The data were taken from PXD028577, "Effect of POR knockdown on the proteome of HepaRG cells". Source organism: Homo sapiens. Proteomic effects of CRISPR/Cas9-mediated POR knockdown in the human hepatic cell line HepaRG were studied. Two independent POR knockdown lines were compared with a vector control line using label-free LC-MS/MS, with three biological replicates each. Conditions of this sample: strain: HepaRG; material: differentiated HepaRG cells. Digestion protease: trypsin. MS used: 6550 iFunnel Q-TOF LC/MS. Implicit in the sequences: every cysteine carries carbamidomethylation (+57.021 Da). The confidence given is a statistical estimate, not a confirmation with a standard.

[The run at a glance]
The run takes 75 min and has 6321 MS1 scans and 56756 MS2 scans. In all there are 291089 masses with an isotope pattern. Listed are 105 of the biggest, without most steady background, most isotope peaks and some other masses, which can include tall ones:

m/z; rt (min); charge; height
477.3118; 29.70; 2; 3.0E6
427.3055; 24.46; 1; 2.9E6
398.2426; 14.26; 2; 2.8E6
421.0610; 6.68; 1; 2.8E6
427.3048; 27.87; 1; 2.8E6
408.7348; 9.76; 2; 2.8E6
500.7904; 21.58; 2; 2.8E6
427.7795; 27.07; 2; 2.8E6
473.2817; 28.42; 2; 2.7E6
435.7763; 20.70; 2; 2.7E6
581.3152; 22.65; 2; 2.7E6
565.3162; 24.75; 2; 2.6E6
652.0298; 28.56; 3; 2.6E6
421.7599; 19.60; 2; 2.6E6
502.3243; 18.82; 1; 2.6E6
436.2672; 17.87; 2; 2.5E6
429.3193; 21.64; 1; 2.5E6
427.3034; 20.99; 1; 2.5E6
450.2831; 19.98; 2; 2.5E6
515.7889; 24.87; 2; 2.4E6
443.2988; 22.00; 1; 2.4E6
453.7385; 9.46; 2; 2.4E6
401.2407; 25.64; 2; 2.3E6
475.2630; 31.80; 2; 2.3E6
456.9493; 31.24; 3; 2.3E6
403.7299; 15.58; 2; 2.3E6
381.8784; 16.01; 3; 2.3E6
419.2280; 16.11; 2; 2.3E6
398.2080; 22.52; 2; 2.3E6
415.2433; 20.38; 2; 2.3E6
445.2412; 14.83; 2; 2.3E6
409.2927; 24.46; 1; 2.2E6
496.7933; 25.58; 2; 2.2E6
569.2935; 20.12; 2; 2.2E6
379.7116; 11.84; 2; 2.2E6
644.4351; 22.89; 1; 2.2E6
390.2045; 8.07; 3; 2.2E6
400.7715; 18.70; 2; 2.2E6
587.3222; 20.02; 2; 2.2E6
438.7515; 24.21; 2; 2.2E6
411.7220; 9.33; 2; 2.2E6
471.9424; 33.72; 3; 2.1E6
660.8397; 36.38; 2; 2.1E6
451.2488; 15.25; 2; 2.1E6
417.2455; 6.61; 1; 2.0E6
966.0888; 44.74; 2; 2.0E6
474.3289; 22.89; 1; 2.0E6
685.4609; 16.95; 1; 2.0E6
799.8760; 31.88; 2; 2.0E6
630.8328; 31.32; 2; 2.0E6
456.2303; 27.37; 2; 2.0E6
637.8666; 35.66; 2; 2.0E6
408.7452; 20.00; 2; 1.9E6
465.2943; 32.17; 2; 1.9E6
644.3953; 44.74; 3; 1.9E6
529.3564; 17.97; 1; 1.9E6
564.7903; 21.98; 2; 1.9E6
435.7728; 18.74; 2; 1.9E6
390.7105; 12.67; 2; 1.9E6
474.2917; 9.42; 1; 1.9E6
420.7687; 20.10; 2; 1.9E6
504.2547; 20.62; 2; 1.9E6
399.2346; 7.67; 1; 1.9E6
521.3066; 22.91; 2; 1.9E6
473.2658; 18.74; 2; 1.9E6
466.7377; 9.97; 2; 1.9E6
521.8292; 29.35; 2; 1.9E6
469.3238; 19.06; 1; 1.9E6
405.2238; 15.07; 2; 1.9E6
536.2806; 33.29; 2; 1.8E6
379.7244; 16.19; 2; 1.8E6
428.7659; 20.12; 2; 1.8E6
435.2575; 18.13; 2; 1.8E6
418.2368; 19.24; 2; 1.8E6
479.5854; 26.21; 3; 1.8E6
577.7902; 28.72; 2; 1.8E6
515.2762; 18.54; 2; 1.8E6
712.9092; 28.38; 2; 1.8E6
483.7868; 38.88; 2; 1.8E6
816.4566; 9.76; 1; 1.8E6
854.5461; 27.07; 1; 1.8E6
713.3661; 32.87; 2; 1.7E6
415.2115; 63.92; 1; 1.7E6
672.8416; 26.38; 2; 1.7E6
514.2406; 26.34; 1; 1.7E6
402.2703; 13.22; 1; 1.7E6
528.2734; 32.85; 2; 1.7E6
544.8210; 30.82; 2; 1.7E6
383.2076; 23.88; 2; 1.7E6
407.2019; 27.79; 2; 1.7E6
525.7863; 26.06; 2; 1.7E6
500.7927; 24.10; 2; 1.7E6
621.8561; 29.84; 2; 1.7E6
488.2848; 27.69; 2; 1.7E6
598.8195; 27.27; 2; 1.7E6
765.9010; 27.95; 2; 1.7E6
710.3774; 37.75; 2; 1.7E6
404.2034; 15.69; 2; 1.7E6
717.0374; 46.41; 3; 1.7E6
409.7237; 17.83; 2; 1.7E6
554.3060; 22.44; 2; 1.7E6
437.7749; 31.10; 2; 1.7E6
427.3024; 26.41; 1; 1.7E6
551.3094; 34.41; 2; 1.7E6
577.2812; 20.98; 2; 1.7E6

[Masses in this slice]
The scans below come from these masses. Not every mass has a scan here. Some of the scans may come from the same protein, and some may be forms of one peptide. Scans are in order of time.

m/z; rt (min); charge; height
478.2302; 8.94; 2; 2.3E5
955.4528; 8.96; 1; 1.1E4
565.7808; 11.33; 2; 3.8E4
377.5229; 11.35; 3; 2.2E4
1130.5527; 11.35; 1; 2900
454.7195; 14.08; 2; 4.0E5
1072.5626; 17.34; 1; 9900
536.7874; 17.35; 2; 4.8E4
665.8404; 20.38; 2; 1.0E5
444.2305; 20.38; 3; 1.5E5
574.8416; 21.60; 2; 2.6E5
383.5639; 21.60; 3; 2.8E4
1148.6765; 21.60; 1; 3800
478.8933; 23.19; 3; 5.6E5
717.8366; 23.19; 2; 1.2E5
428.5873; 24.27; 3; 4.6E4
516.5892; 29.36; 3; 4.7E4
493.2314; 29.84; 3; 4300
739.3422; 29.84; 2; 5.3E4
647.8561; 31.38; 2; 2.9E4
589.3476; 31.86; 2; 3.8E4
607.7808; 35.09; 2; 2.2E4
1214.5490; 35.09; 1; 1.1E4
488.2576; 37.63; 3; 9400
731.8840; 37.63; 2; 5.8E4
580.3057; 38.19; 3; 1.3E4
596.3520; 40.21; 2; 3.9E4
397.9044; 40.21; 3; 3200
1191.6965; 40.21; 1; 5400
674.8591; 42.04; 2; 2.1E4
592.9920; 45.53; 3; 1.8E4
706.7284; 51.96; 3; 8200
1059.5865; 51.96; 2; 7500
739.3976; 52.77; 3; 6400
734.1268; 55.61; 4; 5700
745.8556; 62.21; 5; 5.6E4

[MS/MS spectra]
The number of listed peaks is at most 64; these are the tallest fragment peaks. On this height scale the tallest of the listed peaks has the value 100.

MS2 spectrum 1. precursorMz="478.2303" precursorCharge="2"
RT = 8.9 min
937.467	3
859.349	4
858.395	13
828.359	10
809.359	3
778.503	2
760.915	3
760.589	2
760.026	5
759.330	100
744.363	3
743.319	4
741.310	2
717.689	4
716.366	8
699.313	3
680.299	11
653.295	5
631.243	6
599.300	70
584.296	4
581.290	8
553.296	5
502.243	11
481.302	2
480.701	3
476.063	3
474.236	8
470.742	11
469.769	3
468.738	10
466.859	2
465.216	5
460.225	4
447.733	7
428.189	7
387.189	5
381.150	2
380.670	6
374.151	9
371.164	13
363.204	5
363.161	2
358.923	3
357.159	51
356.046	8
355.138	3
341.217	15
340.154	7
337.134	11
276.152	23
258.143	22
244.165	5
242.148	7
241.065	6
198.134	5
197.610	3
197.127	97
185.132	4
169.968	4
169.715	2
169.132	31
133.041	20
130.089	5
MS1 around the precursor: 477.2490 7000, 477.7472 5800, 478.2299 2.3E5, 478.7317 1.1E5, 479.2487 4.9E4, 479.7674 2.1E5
Shortlist:
#1 PVCPPEEK, confident
From: Glutathione S-transferase A1 (GSTA1, P08263)
Peaks accounted for: {"130.089": "y(1)-17", "133.041": "C(cam) immonium", "169.132": "a(2)", "197.127": "b(2)", "258.143": "y(2)-18", "276.152": "y(2)", "355.138": "int CPP", "357.159": "b(3)", "371.164": "y(6)-18^2+", "387.189": "y(3)-18", "502.243": "y(4)", "581.290": "y(5)-18", "599.300": "y(5)", "680.299": "b(6)", "741.310": "y(6)-18", "759.330": "y(6)", "809.359": "b(7)", "858.395": "y(7)"}

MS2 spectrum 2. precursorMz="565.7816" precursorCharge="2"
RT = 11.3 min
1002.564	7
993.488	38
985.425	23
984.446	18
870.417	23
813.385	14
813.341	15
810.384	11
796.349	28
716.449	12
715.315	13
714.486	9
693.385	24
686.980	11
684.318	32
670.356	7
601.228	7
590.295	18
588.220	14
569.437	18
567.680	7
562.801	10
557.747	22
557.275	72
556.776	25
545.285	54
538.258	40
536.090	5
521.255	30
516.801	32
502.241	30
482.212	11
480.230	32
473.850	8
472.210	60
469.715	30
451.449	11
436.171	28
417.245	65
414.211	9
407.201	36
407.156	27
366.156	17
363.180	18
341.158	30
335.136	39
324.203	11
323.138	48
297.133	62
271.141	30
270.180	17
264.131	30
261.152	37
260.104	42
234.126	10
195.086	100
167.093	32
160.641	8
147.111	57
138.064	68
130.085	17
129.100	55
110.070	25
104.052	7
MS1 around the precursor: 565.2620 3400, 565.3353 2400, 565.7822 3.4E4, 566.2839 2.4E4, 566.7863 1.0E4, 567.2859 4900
Shortlist:
#1 HGQDYLVGNK, confident
From: Glutathione S-transferase A1 (GSTA1, P08263) (or a close relative)
Peaks accounted for: {"110.070": "H immonium", "129.100": "y(1)-18", "130.085": "y(1)-17", "147.111": "y(1)", "167.093": "a(2)", "195.086": "b(2)", "261.152": "y(2)", "270.180": "int LVG", "271.141": "int VGN", "323.138": "b(3)", "407.156": "int QDY", "407.201": "b(7)^2+", "417.245": "y(4)", "556.776": "parent-18^2+", "557.275": "parent-17^2+", "601.228": "b(5)", "693.385": "y(6)", "796.349": "b(7)-17", "813.385": "b(7)", "870.417": "b(8)", "984.446": "b(9)", "993.488": "y(9)"}

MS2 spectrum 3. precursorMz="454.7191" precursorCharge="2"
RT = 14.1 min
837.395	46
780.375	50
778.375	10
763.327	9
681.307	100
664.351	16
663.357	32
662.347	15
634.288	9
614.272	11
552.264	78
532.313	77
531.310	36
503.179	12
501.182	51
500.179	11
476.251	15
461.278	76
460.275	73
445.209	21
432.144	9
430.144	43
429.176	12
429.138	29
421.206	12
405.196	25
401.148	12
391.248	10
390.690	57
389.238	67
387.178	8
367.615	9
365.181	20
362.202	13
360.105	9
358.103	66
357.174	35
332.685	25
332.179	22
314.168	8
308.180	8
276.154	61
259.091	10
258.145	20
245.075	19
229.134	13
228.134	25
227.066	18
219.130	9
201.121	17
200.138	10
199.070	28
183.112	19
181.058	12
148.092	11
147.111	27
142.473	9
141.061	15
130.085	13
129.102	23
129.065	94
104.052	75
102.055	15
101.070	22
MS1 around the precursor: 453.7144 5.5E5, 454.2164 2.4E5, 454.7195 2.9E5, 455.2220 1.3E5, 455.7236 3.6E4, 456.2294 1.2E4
Shortlist:
#1 AGVEFEEK, confident
From: Glutathione S-transferase A1 (GSTA1, P08263) (or a close relative)
Peaks accounted for: {"101.070": "a(2)", "102.055": "E immonium", "129.065": "b(2)", "129.102": "y(1)-18", "130.085": "y(1)-17", "147.111": "y(1)", "200.138": "a(3)", "228.134": "b(3)", "258.145": "y(2)-18", "276.154": "y(2)", "357.174": "b(4)", "390.690": "y(6)^2+", "405.196": "y(3)", "552.264": "y(4)", "681.307": "y(5)", "780.375": "y(6)", "837.395": "y(7)"}

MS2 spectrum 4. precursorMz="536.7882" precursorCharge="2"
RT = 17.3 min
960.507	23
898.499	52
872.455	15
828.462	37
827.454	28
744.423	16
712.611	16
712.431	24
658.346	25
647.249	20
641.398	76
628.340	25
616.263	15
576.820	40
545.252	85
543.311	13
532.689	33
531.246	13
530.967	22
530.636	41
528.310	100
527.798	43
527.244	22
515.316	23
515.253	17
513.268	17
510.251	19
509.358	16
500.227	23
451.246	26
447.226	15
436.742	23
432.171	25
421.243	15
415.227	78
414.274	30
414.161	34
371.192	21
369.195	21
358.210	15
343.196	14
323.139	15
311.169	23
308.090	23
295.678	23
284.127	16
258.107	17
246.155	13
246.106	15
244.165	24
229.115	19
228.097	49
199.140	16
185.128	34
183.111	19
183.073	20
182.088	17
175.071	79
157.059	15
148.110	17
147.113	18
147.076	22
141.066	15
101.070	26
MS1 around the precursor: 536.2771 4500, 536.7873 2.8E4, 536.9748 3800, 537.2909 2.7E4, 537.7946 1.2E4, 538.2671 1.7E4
Shortlist:
#1 SSADAILGNPK, fairly confident
From: Hemoglobin fetal subunit beta (P02081, Bos taurus) (or a close relative), a common contaminant
Peaks accounted for: {"147.076": "a(2)", "147.113": "y(1)", "157.059": "b(2)-18", "175.071": "b(2)", "185.128": "int AI", "228.097": "b(3)-18", "244.165": "y(2)", "246.106": "b(3)", "258.107": "int ADA", "358.210": "y(3)", "371.192": "int ADAI", "414.161": "b(5)-18", "415.227": "y(4)", "432.171": "b(5)", "527.244": "b(6)-18", "528.310": "y(5)", "545.252": "b(6)", "641.398": "y(6)", "658.346": "b(7)", "712.431": "y(7)", "827.454": "y(8)", "898.499": "y(9)"}

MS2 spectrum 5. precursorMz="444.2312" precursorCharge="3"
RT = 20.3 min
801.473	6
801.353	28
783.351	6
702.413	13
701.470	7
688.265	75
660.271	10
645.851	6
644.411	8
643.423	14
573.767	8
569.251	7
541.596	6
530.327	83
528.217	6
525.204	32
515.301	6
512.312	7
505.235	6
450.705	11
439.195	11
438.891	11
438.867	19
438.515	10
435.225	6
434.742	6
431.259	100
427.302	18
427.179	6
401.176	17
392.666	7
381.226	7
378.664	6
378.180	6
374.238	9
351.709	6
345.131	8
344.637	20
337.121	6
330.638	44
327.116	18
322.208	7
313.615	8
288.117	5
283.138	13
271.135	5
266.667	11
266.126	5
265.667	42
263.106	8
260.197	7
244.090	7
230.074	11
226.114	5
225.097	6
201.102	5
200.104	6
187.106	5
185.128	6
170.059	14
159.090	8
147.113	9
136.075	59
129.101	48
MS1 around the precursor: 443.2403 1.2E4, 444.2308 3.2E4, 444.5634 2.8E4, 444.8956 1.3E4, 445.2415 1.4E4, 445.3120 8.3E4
Shortlist:
#1 SHGQDYLVGNKL, confident
From: Glutathione S-transferase A1 (GSTA1, P08263) (or a close relative)
Peaks accounted for: {"136.075": "Y immonium", "225.097": "b(2)", "244.090": "int QD", "260.197": "y(2)", "263.106": "b(5)^2+", "265.667": "y(5)^2+", "322.208": "y(6)^2+", "344.637": "b(6)^2+", "374.238": "y(3)", "392.666": "b(7)-17^2+", "401.176": "b(7)^2+", "431.259": "y(4)", "525.204": "b(5)", "530.327": "y(5)", "660.271": "a(6)", "688.265": "b(6)", "783.351": "b(7)-18", "801.353": "b(7)"}

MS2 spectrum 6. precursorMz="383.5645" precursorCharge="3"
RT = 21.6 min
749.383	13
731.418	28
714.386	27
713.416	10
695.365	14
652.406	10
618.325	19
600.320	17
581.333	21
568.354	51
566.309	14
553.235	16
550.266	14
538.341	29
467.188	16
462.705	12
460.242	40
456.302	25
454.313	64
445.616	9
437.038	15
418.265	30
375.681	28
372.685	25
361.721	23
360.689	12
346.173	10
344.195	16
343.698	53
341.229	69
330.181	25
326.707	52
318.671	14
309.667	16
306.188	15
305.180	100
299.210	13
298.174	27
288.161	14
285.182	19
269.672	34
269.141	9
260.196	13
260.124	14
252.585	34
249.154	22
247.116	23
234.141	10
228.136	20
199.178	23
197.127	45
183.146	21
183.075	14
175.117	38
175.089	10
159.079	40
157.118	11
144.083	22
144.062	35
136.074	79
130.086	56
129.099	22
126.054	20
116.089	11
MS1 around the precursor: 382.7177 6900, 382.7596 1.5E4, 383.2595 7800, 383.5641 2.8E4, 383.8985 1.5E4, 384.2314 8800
Shortlist:
#1 RAILNYIASK, confident
From: Glutathione S-transferase A1 (GSTA1, P08263) (or a close relative)
Peaks accounted for: {"130.086": "y(1)-17", "136.074": "Y immonium", "234.141": "y(2)", "305.180": "y(3)", "341.229": "b(3)", "418.265": "y(4)", "454.313": "b(4)", "568.354": "b(5)", "581.333": "y(5)", "695.365": "y(6)", "713.416": "b(6)-18", "714.386": "b(6)-17", "731.418": "b(6)"}

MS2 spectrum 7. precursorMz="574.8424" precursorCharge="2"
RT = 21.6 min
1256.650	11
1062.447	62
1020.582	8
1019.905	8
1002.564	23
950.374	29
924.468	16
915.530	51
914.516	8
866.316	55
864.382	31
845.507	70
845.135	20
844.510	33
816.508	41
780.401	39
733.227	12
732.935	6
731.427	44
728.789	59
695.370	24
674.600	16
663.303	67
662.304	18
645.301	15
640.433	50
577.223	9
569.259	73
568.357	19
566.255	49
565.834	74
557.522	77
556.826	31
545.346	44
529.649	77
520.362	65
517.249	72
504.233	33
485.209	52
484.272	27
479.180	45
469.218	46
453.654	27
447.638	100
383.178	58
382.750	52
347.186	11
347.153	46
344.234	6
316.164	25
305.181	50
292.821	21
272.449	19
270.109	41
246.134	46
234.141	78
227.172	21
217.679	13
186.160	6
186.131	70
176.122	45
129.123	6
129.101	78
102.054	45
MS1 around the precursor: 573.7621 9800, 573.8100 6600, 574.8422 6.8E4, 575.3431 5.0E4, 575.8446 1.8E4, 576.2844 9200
Same neutral mass as scan 6, at another charge and at about the same time. The peaks in common include scan 6's b(5), b(6), y(2), y(3) and y(6).
Shortlist:
#1 RAILNYIASK, confident
From: Glutathione S-transferase A1 (GSTA1, P08263) (or a close relative)
Peaks accounted for: {"129.101": "y(1)-18", "234.141": "y(2)", "305.181": "y(3)", "565.834": "parent-18^2+", "568.357": "b(5)", "695.370": "y(6)", "731.427": "b(6)", "816.508": "a(7)", "844.510": "b(7)", "915.530": "b(8)", "1002.564": "b(9)"}

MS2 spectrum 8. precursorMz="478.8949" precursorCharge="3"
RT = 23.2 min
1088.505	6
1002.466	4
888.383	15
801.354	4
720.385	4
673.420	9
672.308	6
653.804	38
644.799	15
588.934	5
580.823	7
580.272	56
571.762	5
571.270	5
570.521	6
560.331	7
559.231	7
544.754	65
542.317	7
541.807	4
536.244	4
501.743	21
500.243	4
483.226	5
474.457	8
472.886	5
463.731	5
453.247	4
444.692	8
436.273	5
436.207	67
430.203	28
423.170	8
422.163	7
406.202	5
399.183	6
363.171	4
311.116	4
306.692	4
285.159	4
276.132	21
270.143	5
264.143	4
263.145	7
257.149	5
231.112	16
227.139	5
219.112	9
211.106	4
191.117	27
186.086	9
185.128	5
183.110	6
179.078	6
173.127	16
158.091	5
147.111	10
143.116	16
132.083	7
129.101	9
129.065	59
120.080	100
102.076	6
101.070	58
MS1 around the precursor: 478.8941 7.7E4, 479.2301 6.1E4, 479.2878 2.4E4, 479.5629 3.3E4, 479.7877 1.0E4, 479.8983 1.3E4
Shortlist:
#1 GAFASLSELHCDK, confident
From: Hemoglobin fetal subunit beta (P02081, Bos taurus) (or a close relative), a common contaminant
Peaks accounted for: {"101.070": "a(2)", "120.080": "F immonium", "129.065": "b(2)", "129.101": "y(1)-18", "147.111": "y(1)", "191.117": "int AF-28", "219.112": "int AF", "276.132": "b(3)", "422.163": "y(3)", "436.207": "y(11)^3+", "444.692": "y(7)^2+", "472.886": "parent-18^3+", "536.244": "y(9)-17^2+", "544.754": "y(9)^2+", "559.231": "y(4)", "571.270": "y(10)-18^2+", "571.762": "y(10)-17^2+", "580.272": "y(10)^2+", "644.799": "y(11)-18^2+", "653.804": "y(11)^2+", "672.308": "y(5)", "801.354": "y(6)", "888.383": "y(7)", "1088.505": "y(9)"}

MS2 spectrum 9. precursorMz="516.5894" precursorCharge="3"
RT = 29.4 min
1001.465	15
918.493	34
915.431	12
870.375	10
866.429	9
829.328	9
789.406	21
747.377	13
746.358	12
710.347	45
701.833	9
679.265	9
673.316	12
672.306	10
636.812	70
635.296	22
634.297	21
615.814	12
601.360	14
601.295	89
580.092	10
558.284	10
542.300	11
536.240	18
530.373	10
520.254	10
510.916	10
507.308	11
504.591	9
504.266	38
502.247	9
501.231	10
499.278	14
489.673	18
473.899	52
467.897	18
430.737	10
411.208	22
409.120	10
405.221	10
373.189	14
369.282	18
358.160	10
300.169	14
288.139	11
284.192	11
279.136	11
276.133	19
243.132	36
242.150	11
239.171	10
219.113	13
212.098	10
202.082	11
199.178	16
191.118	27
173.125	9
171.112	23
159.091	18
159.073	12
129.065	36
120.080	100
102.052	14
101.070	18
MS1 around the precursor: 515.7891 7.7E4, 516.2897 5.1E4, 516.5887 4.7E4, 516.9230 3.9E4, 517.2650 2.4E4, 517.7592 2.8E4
Against scan 8, the neutral mass is about 113.08 Da heavier. Recurring here: that scan's b(2) and b(3). Shifted by that mass, divided by the ion's charge: that scan's y(4) to 672.306 (y(5) here), y(7) to 1001.465 (y(8) here), y(7)^2+ to 501.231 (y(8)^2+ here), y(9)^2+ to 601.295 (y(10)^2+ here), y(10)^2+ to 636.812 (y(11)^2+ here).
Shortlist:
#1 GAFASLSELHCDKL, leaning
From: Hemoglobin fetal subunit beta (P02081, Bos taurus) (or a close relative), a common contaminant, if the peptide is right
Peaks accounted for: {"101.070": "a(2)", "120.080": "F immonium", "129.065": "b(2)", "276.133": "b(3)", "473.899": "y(12)^3+", "501.231": "y(8)^2+", "510.916": "parent-17^3+", "601.295": "y(10)^2+", "636.812": "y(11)^2+", "672.306": "y(5)", "701.833": "y(12)-17^2+", "710.347": "y(12)^2+", "1001.465": "y(8)"}

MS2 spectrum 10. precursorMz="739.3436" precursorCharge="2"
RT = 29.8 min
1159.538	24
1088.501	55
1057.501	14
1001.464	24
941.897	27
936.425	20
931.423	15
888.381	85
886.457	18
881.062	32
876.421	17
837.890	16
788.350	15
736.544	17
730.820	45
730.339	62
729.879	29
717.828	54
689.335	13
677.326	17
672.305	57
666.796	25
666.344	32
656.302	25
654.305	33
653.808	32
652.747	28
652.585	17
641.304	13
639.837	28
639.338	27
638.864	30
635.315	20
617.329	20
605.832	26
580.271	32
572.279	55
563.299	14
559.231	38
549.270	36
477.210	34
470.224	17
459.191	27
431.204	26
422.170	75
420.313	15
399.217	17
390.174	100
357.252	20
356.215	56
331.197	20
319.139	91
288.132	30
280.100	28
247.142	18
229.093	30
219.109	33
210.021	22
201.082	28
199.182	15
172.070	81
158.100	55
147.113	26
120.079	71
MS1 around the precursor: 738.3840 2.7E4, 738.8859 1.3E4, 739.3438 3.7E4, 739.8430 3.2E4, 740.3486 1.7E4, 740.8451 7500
Relative to scan 8, the neutral mass is about 43.01 Da heavier. The peaks in common include that scan's y(1), y(3), y(4), y(5), y(7), y(9), y(10)^2+ and y(11)^2+. Moved by the same mass: that scan's b(2) to 172.070, b(3) to 319.139.
Shortlist:
#1 (carb)-GAFASLSELHCDK, fairly confident
From: Hemoglobin fetal subunit beta (P02081, Bos taurus) (or a close relative), a common contaminant
Peaks accounted for: {"120.079": "F immonium", "147.113": "y(1)", "172.070": "b(2)", "319.139": "b(3)", "390.174": "b(4)", "422.170": "y(3)", "459.191": "b(5)-18", "477.210": "b(5)", "559.231": "y(4)", "572.279": "b(6)-18", "580.271": "y(10)^2+", "653.808": "y(11)^2+", "654.305": "y(5)-18", "672.305": "y(5)", "677.326": "b(7)", "689.335": "y(12)^2+", "730.339": "parent-18^2+", "730.820": "parent-17^2+", "788.350": "b(8)-18", "888.381": "y(7)", "1001.464": "y(8)", "1088.501": "y(9)", "1159.538": "y(10)"}

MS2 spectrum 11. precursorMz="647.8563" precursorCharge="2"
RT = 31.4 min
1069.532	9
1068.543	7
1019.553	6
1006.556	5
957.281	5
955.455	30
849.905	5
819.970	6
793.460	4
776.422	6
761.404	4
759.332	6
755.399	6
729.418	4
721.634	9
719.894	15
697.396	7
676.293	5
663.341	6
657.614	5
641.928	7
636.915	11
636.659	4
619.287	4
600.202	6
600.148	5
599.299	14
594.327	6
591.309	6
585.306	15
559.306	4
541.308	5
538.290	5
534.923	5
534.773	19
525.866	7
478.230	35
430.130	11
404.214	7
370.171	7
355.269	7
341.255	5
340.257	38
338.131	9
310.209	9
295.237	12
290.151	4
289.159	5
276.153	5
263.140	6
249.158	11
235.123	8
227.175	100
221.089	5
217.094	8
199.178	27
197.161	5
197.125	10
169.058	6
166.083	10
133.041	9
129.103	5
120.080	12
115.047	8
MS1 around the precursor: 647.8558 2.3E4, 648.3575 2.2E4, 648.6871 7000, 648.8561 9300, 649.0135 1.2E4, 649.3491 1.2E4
Relative to scan 1, this peptide measures about 339.25 Da heavier. Shared peaks include scan 1's y(2), y(5) and y(6). Shifted by that mass: scan 1's b(6) to 1019.553 (b(9) here).
Shortlist:
#1 LLLPVCPPEEK, confident
From: Glutathione S-transferase A1 (GSTA1, P08263)
Peaks accounted for: {"129.103": "y(1)-18", "133.041": "C(cam) immonium", "199.178": "a(2)", "227.175": "b(2)", "276.153": "y(2)", "310.209": "int LPV", "340.257": "b(3)", "478.230": "y(8)^2+", "534.773": "y(9)^2+", "591.309": "y(10)^2+", "599.299": "y(5)", "759.332": "y(6)", "793.460": "b(7)", "955.455": "y(8)", "1019.553": "b(9)", "1068.543": "y(9)"}

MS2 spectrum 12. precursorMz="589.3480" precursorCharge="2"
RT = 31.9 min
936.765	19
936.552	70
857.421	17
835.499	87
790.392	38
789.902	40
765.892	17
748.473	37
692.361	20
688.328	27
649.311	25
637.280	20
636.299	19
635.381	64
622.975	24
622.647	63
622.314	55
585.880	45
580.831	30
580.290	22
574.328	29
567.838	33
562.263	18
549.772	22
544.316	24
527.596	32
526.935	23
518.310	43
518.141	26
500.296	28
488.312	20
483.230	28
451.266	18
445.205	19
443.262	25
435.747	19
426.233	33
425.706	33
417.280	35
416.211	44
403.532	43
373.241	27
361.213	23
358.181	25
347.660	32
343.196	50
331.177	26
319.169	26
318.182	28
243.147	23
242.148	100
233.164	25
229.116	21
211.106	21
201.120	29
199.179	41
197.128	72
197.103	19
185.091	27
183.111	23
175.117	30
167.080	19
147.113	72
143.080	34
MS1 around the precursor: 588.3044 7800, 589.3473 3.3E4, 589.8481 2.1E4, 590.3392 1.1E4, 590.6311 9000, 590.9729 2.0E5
Shortlist:
#1 AAVTSLFAK(carb)VK, leaning
#2 AAVTSLFAKVK(carb), doubtful
From: Hemoglobin fetal subunit beta (P02081, Bos taurus) (or a close relative), a common contaminant
Peaks accounted for, assuming the first: {"143.080": "b(2)", "147.113": "y(1)", "242.148": "b(3)", "343.196": "b(4)", "417.280": "y(3)", "488.312": "y(4)", "518.310": "y(9)^2+", "580.831": "parent-17^2+", "635.381": "y(5)", "748.473": "y(6)", "835.499": "y(7)", "936.552": "y(8)"}

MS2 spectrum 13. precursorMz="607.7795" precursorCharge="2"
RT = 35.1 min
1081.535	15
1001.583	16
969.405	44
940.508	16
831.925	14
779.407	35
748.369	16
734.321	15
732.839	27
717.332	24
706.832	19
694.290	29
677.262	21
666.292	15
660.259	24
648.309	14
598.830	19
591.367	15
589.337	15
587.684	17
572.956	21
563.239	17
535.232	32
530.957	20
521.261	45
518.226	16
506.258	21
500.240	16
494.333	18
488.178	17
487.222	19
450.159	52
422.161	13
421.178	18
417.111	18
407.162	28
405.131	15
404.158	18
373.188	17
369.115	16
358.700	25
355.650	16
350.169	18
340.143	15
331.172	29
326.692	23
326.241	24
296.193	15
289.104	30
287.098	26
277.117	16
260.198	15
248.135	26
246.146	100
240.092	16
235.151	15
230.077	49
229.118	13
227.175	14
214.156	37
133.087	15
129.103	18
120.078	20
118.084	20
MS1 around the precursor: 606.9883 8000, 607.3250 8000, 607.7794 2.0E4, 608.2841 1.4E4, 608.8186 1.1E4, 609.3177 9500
Shortlist:
#1 NDGYLMFQQV, confident
From: Glutathione S-transferase A1 (GSTA1, P08263) (or a close relative)
Peaks accounted for: {"118.084": "y(1)", "120.078": "F immonium", "229.118": "y(2)-17", "230.077": "b(2)", "246.146": "y(2)", "287.098": "b(3)", "422.161": "a(4)", "450.159": "b(4)", "521.261": "y(4)", "535.232": "int MFQQ", "563.239": "b(5)", "677.262": "b(6)-17", "694.290": "b(6)", "748.369": "y(6)-17", "969.405": "b(8)"}

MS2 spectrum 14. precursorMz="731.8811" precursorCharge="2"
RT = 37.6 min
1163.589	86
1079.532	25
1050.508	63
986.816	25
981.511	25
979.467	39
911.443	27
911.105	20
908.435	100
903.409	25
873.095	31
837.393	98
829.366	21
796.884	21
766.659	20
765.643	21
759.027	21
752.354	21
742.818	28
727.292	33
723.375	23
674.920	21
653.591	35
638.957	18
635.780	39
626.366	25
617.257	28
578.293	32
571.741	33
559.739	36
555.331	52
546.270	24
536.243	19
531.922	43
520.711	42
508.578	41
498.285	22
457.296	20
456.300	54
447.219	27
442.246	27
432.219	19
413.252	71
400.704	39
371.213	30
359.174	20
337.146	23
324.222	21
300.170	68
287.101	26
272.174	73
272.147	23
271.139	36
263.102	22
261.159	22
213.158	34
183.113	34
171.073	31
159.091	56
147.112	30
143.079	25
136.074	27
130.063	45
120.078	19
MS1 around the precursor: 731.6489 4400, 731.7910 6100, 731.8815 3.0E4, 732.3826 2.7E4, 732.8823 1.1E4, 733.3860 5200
Shortlist:
#1 WLLAAAGVEFEEK, confident
From: Glutathione S-transferase A1 (GSTA1, P08263) (or a close relative)
Peaks accounted for: {"120.078": "F immonium", "147.112": "y(1)", "159.091": "W immonium", "271.139": "int AAAG", "272.174": "a(2)", "300.170": "b(2)", "413.252": "b(3)", "555.331": "b(5)", "626.366": "b(6)", "723.375": "parent-17^2+", "837.393": "y(7)", "908.435": "y(8)", "979.467": "y(9)", "1050.508": "y(10)", "1163.589": "y(11)"}

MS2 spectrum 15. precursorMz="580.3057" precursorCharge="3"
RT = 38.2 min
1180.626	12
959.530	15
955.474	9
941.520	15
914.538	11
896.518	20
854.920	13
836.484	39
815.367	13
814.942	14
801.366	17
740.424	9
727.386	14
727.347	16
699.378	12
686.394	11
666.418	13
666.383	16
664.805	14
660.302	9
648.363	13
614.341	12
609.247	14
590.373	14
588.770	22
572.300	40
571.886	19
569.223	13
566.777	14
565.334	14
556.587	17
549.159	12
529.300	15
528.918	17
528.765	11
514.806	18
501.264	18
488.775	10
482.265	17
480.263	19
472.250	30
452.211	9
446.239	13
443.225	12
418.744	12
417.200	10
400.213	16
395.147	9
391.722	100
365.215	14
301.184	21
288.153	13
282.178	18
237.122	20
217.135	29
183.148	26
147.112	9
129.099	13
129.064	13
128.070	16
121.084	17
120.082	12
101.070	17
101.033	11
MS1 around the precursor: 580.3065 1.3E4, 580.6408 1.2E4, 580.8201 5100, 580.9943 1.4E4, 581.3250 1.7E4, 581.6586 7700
Shortlist:
#1 MLSAEEK(carb)AAVTSLFAK, doubtful
#2 (carb)-MLSAEEKAAVTSLFAK, doubtful
From: Hemoglobin fetal subunit beta (P02081, Bos taurus) (or a close relative), a common contaminant, if the peptide is right
Peaks accounted for, assuming the first: {"120.082": "F immonium", "147.112": "y(1)", "217.135": "a(2)", "365.215": "y(3)", "418.744": "y(8)^2+", "452.211": "b(8)^2+", "565.334": "y(5)", "648.363": "y(6)-18", "666.383": "y(6)", "815.367": "b(7)-17", "836.484": "y(8)"}

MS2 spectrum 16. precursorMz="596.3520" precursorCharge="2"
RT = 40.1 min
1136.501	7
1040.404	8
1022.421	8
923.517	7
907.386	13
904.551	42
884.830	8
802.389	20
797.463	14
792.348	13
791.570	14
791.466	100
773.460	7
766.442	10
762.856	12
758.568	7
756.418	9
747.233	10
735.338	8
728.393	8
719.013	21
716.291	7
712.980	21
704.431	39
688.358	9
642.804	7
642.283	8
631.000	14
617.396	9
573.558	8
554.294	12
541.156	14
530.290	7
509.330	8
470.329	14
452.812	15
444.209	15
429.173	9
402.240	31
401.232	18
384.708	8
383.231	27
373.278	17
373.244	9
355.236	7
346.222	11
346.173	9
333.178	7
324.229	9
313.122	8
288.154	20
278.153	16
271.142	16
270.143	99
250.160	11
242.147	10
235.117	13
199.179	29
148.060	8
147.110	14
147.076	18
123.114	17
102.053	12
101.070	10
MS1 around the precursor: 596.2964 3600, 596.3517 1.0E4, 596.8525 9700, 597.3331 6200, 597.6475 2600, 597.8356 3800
Shortlist:
#1 SSLISSFPLLK, confident
From: Glutathione S-transferase A1 (GSTA1, P08263) (or a close relative)
Peaks accounted for: {"147.076": "a(2)", "147.110": "y(1)", "270.143": "b(3)-18", "288.154": "b(3)", "324.229": "int PLL", "373.244": "a(4)", "373.278": "y(3)", "383.231": "b(4)-18", "401.232": "b(4)", "470.329": "y(4)", "509.330": "y(9)^2+", "617.396": "y(5)", "704.431": "y(6)", "773.460": "y(7)-18", "791.466": "y(7)", "904.551": "y(8)"}

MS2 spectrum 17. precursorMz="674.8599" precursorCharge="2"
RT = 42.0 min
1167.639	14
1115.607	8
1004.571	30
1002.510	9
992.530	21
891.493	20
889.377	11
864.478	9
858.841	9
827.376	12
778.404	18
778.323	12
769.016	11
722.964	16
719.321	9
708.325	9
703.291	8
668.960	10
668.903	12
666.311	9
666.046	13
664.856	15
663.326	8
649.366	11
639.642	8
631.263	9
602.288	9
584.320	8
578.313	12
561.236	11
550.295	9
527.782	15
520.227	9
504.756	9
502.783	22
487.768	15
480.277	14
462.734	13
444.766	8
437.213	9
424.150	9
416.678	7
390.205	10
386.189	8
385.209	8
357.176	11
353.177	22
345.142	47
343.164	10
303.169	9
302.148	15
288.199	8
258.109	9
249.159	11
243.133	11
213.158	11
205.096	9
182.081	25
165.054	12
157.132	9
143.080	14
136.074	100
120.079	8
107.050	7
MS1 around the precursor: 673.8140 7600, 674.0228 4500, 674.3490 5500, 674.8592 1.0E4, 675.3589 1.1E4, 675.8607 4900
Shortlist:
#1 ADIHLVELLYY, confident
From: Glutathione S-transferase A1 (GSTA1, P08263) (or a close relative)
Peaks accounted for: {"136.074": "Y immonium", "182.081": "y(1)", "345.142": "y(2)", "437.213": "b(4)", "502.783": "b(9)^2+", "550.295": "b(5)", "584.320": "b(10)^2+", "649.366": "b(6)", "778.404": "b(7)", "891.493": "b(8)", "1004.571": "b(9)", "1167.639": "b(10)"}

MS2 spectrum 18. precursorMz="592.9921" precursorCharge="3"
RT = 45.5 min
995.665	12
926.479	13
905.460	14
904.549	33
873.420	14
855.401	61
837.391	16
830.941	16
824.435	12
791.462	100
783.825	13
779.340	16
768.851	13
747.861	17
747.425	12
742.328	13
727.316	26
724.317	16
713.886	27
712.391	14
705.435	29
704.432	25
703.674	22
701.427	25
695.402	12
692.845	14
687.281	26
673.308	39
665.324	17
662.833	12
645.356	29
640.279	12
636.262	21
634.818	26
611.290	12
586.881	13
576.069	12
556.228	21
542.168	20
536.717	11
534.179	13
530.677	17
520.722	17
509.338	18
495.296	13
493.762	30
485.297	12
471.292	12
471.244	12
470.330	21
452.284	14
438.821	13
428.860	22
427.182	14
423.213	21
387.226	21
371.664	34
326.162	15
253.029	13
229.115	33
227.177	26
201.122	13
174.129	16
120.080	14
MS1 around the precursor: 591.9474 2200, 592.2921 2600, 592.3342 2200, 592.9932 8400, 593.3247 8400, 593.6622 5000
Compared with scan 16, the neutral mass is about 585.27 Da heavier. Recurring here: that scan's y(4), y(6), y(7) and y(8). Moved by the same mass: scan 16's b(3) to 873.420 (b(8) here).
Shortlist:
#1 VEELDSSLISSFPLLK, fairly confident
From: Glutathione S-transferase A1 (GSTA1, P08263) (or a close relative)
Peaks accounted for: {"120.080": "F immonium", "201.122": "a(2)", "229.115": "b(2)", "387.226": "y(7)-18^2+", "470.330": "y(4)", "471.244": "b(4)", "471.292": "int FPLL", "645.356": "y(12)-17^2+", "673.308": "b(6)", "704.432": "y(6)", "742.328": "b(7)-18", "791.462": "y(7)", "830.941": "y(15)-17^2+", "855.401": "b(8)-18", "873.420": "b(8)", "904.549": "y(8)"}

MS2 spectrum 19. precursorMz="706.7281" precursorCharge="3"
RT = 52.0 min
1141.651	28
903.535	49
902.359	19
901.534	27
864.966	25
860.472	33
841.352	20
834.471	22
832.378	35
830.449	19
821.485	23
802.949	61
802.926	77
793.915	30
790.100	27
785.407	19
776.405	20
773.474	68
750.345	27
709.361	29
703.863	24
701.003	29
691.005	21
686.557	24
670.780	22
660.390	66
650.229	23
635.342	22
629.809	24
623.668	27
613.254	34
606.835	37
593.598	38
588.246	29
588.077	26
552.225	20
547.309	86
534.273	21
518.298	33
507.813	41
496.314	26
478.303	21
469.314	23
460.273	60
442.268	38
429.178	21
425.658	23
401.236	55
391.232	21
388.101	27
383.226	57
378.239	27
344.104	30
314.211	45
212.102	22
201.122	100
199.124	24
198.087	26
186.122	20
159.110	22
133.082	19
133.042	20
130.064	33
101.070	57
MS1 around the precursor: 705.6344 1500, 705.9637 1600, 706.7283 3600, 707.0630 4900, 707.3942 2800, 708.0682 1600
Shortlist:
#1 SLLSIPNTDYIQLLSEIAK, confident
From: Interferon-inducible double-stranded RNA-dependent protein kinase activator A (PRKRA, O75569)
Peaks accounted for: {"101.070": "Q immonium", "201.122": "b(2)", "314.211": "b(3)", "378.239": "y(7)-18^2+", "383.226": "b(4)-18", "401.236": "b(4)", "442.268": "y(4)-18", "460.273": "y(4)", "496.314": "b(5)-18", "507.813": "y(9)^2+", "518.298": "int YIQL", "547.309": "y(5)", "660.390": "y(6)", "773.474": "y(7)", "793.915": "y(14)-18^2+", "802.926": "y(14)^2+", "901.534": "y(8)"}

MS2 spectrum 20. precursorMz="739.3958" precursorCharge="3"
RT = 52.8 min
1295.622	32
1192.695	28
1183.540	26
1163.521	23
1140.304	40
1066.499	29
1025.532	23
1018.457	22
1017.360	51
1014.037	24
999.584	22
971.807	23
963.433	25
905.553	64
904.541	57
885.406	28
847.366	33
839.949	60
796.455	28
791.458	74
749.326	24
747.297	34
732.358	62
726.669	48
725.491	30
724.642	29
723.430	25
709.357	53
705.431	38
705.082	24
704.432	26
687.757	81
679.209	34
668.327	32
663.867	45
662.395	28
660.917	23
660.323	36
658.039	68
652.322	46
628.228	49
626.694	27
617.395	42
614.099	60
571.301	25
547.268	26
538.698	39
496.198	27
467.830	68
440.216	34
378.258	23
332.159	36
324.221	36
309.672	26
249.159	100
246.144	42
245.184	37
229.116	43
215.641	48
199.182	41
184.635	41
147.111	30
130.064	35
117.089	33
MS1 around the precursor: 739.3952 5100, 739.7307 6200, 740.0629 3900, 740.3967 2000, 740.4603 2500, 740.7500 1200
Against scan 18, the neutral mass is about 439.21 Da heavier. The peaks in common include that scan's y(6), y(7) and y(8). Shifted by that mass: that scan's b(2) to 668.327 (b(5) here).
Shortlist:
#1 LYYVEELDSSLISSFPLLK, fairly confident
From: Glutathione S-transferase A1 (GSTA1, P08263) (or a close relative)
Peaks accounted for: {"147.111": "y(1)", "249.159": "a(2)", "440.216": "b(3)", "617.395": "y(5)", "668.327": "b(5)", "704.432": "y(6)", "791.458": "y(7)", "904.541": "y(8)"}

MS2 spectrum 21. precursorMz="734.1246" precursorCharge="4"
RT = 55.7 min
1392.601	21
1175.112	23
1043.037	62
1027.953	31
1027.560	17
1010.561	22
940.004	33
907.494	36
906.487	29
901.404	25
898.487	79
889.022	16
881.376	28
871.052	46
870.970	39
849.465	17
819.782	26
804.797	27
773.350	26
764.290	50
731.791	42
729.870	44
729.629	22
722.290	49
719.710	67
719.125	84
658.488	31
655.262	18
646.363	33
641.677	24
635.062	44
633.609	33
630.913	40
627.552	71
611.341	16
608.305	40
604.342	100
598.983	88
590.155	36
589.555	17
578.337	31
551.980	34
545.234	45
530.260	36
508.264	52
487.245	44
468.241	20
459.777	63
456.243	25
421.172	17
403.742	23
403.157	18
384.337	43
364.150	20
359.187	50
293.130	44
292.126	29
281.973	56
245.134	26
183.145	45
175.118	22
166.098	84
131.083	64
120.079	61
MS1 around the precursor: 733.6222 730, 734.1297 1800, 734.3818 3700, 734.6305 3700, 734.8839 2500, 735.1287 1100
Shortlist:
#1 FGSEFSPELQASFQK(carb)VVTGVANALAHR, doubtful
From: Hemoglobin fetal subunit beta (P02081, Bos taurus) (or a close relative), a common contaminant, if the peptide is right
Peaks accounted for: {"120.079": "F immonium", "175.118": "y(1)", "292.126": "b(3)", "403.157": "b(4)-18", "421.172": "b(4)", "604.342": "y(12)^2+", "655.262": "b(6)", "729.870": "parent-17^4+", "870.970": "y(16)^2+", "906.487": "y(17)^2+", "1175.112": "y(22)-17^2+"}

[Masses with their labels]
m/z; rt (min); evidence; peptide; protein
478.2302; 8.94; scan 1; PVCPPEEK; GSTA1
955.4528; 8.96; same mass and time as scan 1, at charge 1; PVCPPEEK; GSTA1
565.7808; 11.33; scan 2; HGQDYLVGNK; GSTA1 (or a close relative)
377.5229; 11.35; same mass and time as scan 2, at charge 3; HGQDYLVGNK; GSTA1 (or a close relative)
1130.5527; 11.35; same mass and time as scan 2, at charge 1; HGQDYLVGNK; GSTA1 (or a close relative)
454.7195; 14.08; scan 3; AGVEFEEK; GSTA1 (or a close relative)
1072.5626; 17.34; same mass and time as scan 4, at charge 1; SSADAILGNPK; Hemoglobin fetal subunit beta (P02081) of Bos taurus (or a close relative), a contaminant
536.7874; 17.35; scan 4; SSADAILGNPK; Hemoglobin fetal subunit beta (P02081) of Bos taurus (or a close relative), a contaminant
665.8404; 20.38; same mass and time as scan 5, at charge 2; SHGQDYLVGNKL; GSTA1 (or a close relative)
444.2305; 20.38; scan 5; SHGQDYLVGNKL; GSTA1 (or a close relative)
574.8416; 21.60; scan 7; RAILNYIASK; GSTA1 (or a close relative)
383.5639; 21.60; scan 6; RAILNYIASK; GSTA1 (or a close relative)
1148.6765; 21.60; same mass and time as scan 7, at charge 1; RAILNYIASK; GSTA1 (or a close relative)
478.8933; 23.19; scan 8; GAFASLSELHCDK; Hemoglobin fetal subunit beta (P02081) of Bos taurus (or a close relative), a contaminant
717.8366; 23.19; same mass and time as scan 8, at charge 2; GAFASLSELHCDK; Hemoglobin fetal subunit beta (P02081) of Bos taurus (or a close relative), a contaminant
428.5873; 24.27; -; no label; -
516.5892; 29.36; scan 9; GAFASLSELHCDKL (uncertain); Hemoglobin fetal subunit beta (P02081) of Bos taurus (or a close relative), a contaminant, if the peptide is right
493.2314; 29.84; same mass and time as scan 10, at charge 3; (carb)-GAFASLSELHCDK; Hemoglobin fetal subunit beta (P02081) of Bos taurus (or a close relative), a contaminant
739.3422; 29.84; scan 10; (carb)-GAFASLSELHCDK; Hemoglobin fetal subunit beta (P02081) of Bos taurus (or a close relative), a contaminant
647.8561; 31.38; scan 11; LLLPVCPPEEK; GSTA1
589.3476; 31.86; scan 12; AAVTSLFAK(carb)VK (site uncertain); Hemoglobin fetal subunit beta (P02081) of Bos taurus (or a close relative), a contaminant
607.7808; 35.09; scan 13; NDGYLMFQQV; GSTA1 (or a close relative)
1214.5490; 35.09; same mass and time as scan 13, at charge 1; NDGYLMFQQV; GSTA1 (or a close relative)
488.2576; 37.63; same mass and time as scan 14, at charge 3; WLLAAAGVEFEEK; GSTA1 (or a close relative)
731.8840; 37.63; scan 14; WLLAAAGVEFEEK; GSTA1 (or a close relative)
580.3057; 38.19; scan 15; MLSAEEK(carb)AAVTSLFAK (only a guess); Hemoglobin fetal subunit beta (P02081) of Bos taurus (or a close relative), a contaminant, if the peptide is right
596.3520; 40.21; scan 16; SSLISSFPLLK; GSTA1 (or a close relative)
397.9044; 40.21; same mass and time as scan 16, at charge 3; SSLISSFPLLK; GSTA1 (or a close relative)
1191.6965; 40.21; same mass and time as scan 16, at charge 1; SSLISSFPLLK; GSTA1 (or a close relative)
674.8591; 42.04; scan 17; ADIHLVELLYY; GSTA1 (or a close relative)
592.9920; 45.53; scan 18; VEELDSSLISSFPLLK; GSTA1 (or a close relative)
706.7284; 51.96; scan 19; SLLSIPNTDYIQLLSEIAK; PRKRA
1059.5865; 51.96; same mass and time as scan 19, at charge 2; SLLSIPNTDYIQLLSEIAK; PRKRA
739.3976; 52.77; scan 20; LYYVEELDSSLISSFPLLK; GSTA1 (or a close relative)
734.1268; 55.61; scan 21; FGSEFSPELQASFQK(carb)VVTGVANALAHR (only a guess); Hemoglobin fetal subunit beta (P02081) of Bos taurus (or a close relative), a contaminant, if the peptide is right
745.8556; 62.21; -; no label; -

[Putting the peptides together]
- Scans 1, 2, 3, 5, 6, 7, 11, 13, 14, 16, 17, 18 and 20: 12 peptides of Glutathione S-transferase A1 (GSTA1, P08263). These scans cover residues 21-33, 46-55, 69-78, 107-117, 142-153 and 156-182 of its 222 residues. 10 of the peptides could also come from a close relative.
- Scans 4, 8, 10 and 12: 3 peptides of Hemoglobin fetal subunit beta (P02081, Bos taurus), a common contaminant. These scans cover residues 8-18, 48-58 and 82-94 of its 145 residues. Scans 9, 15 and 21 may belong here too.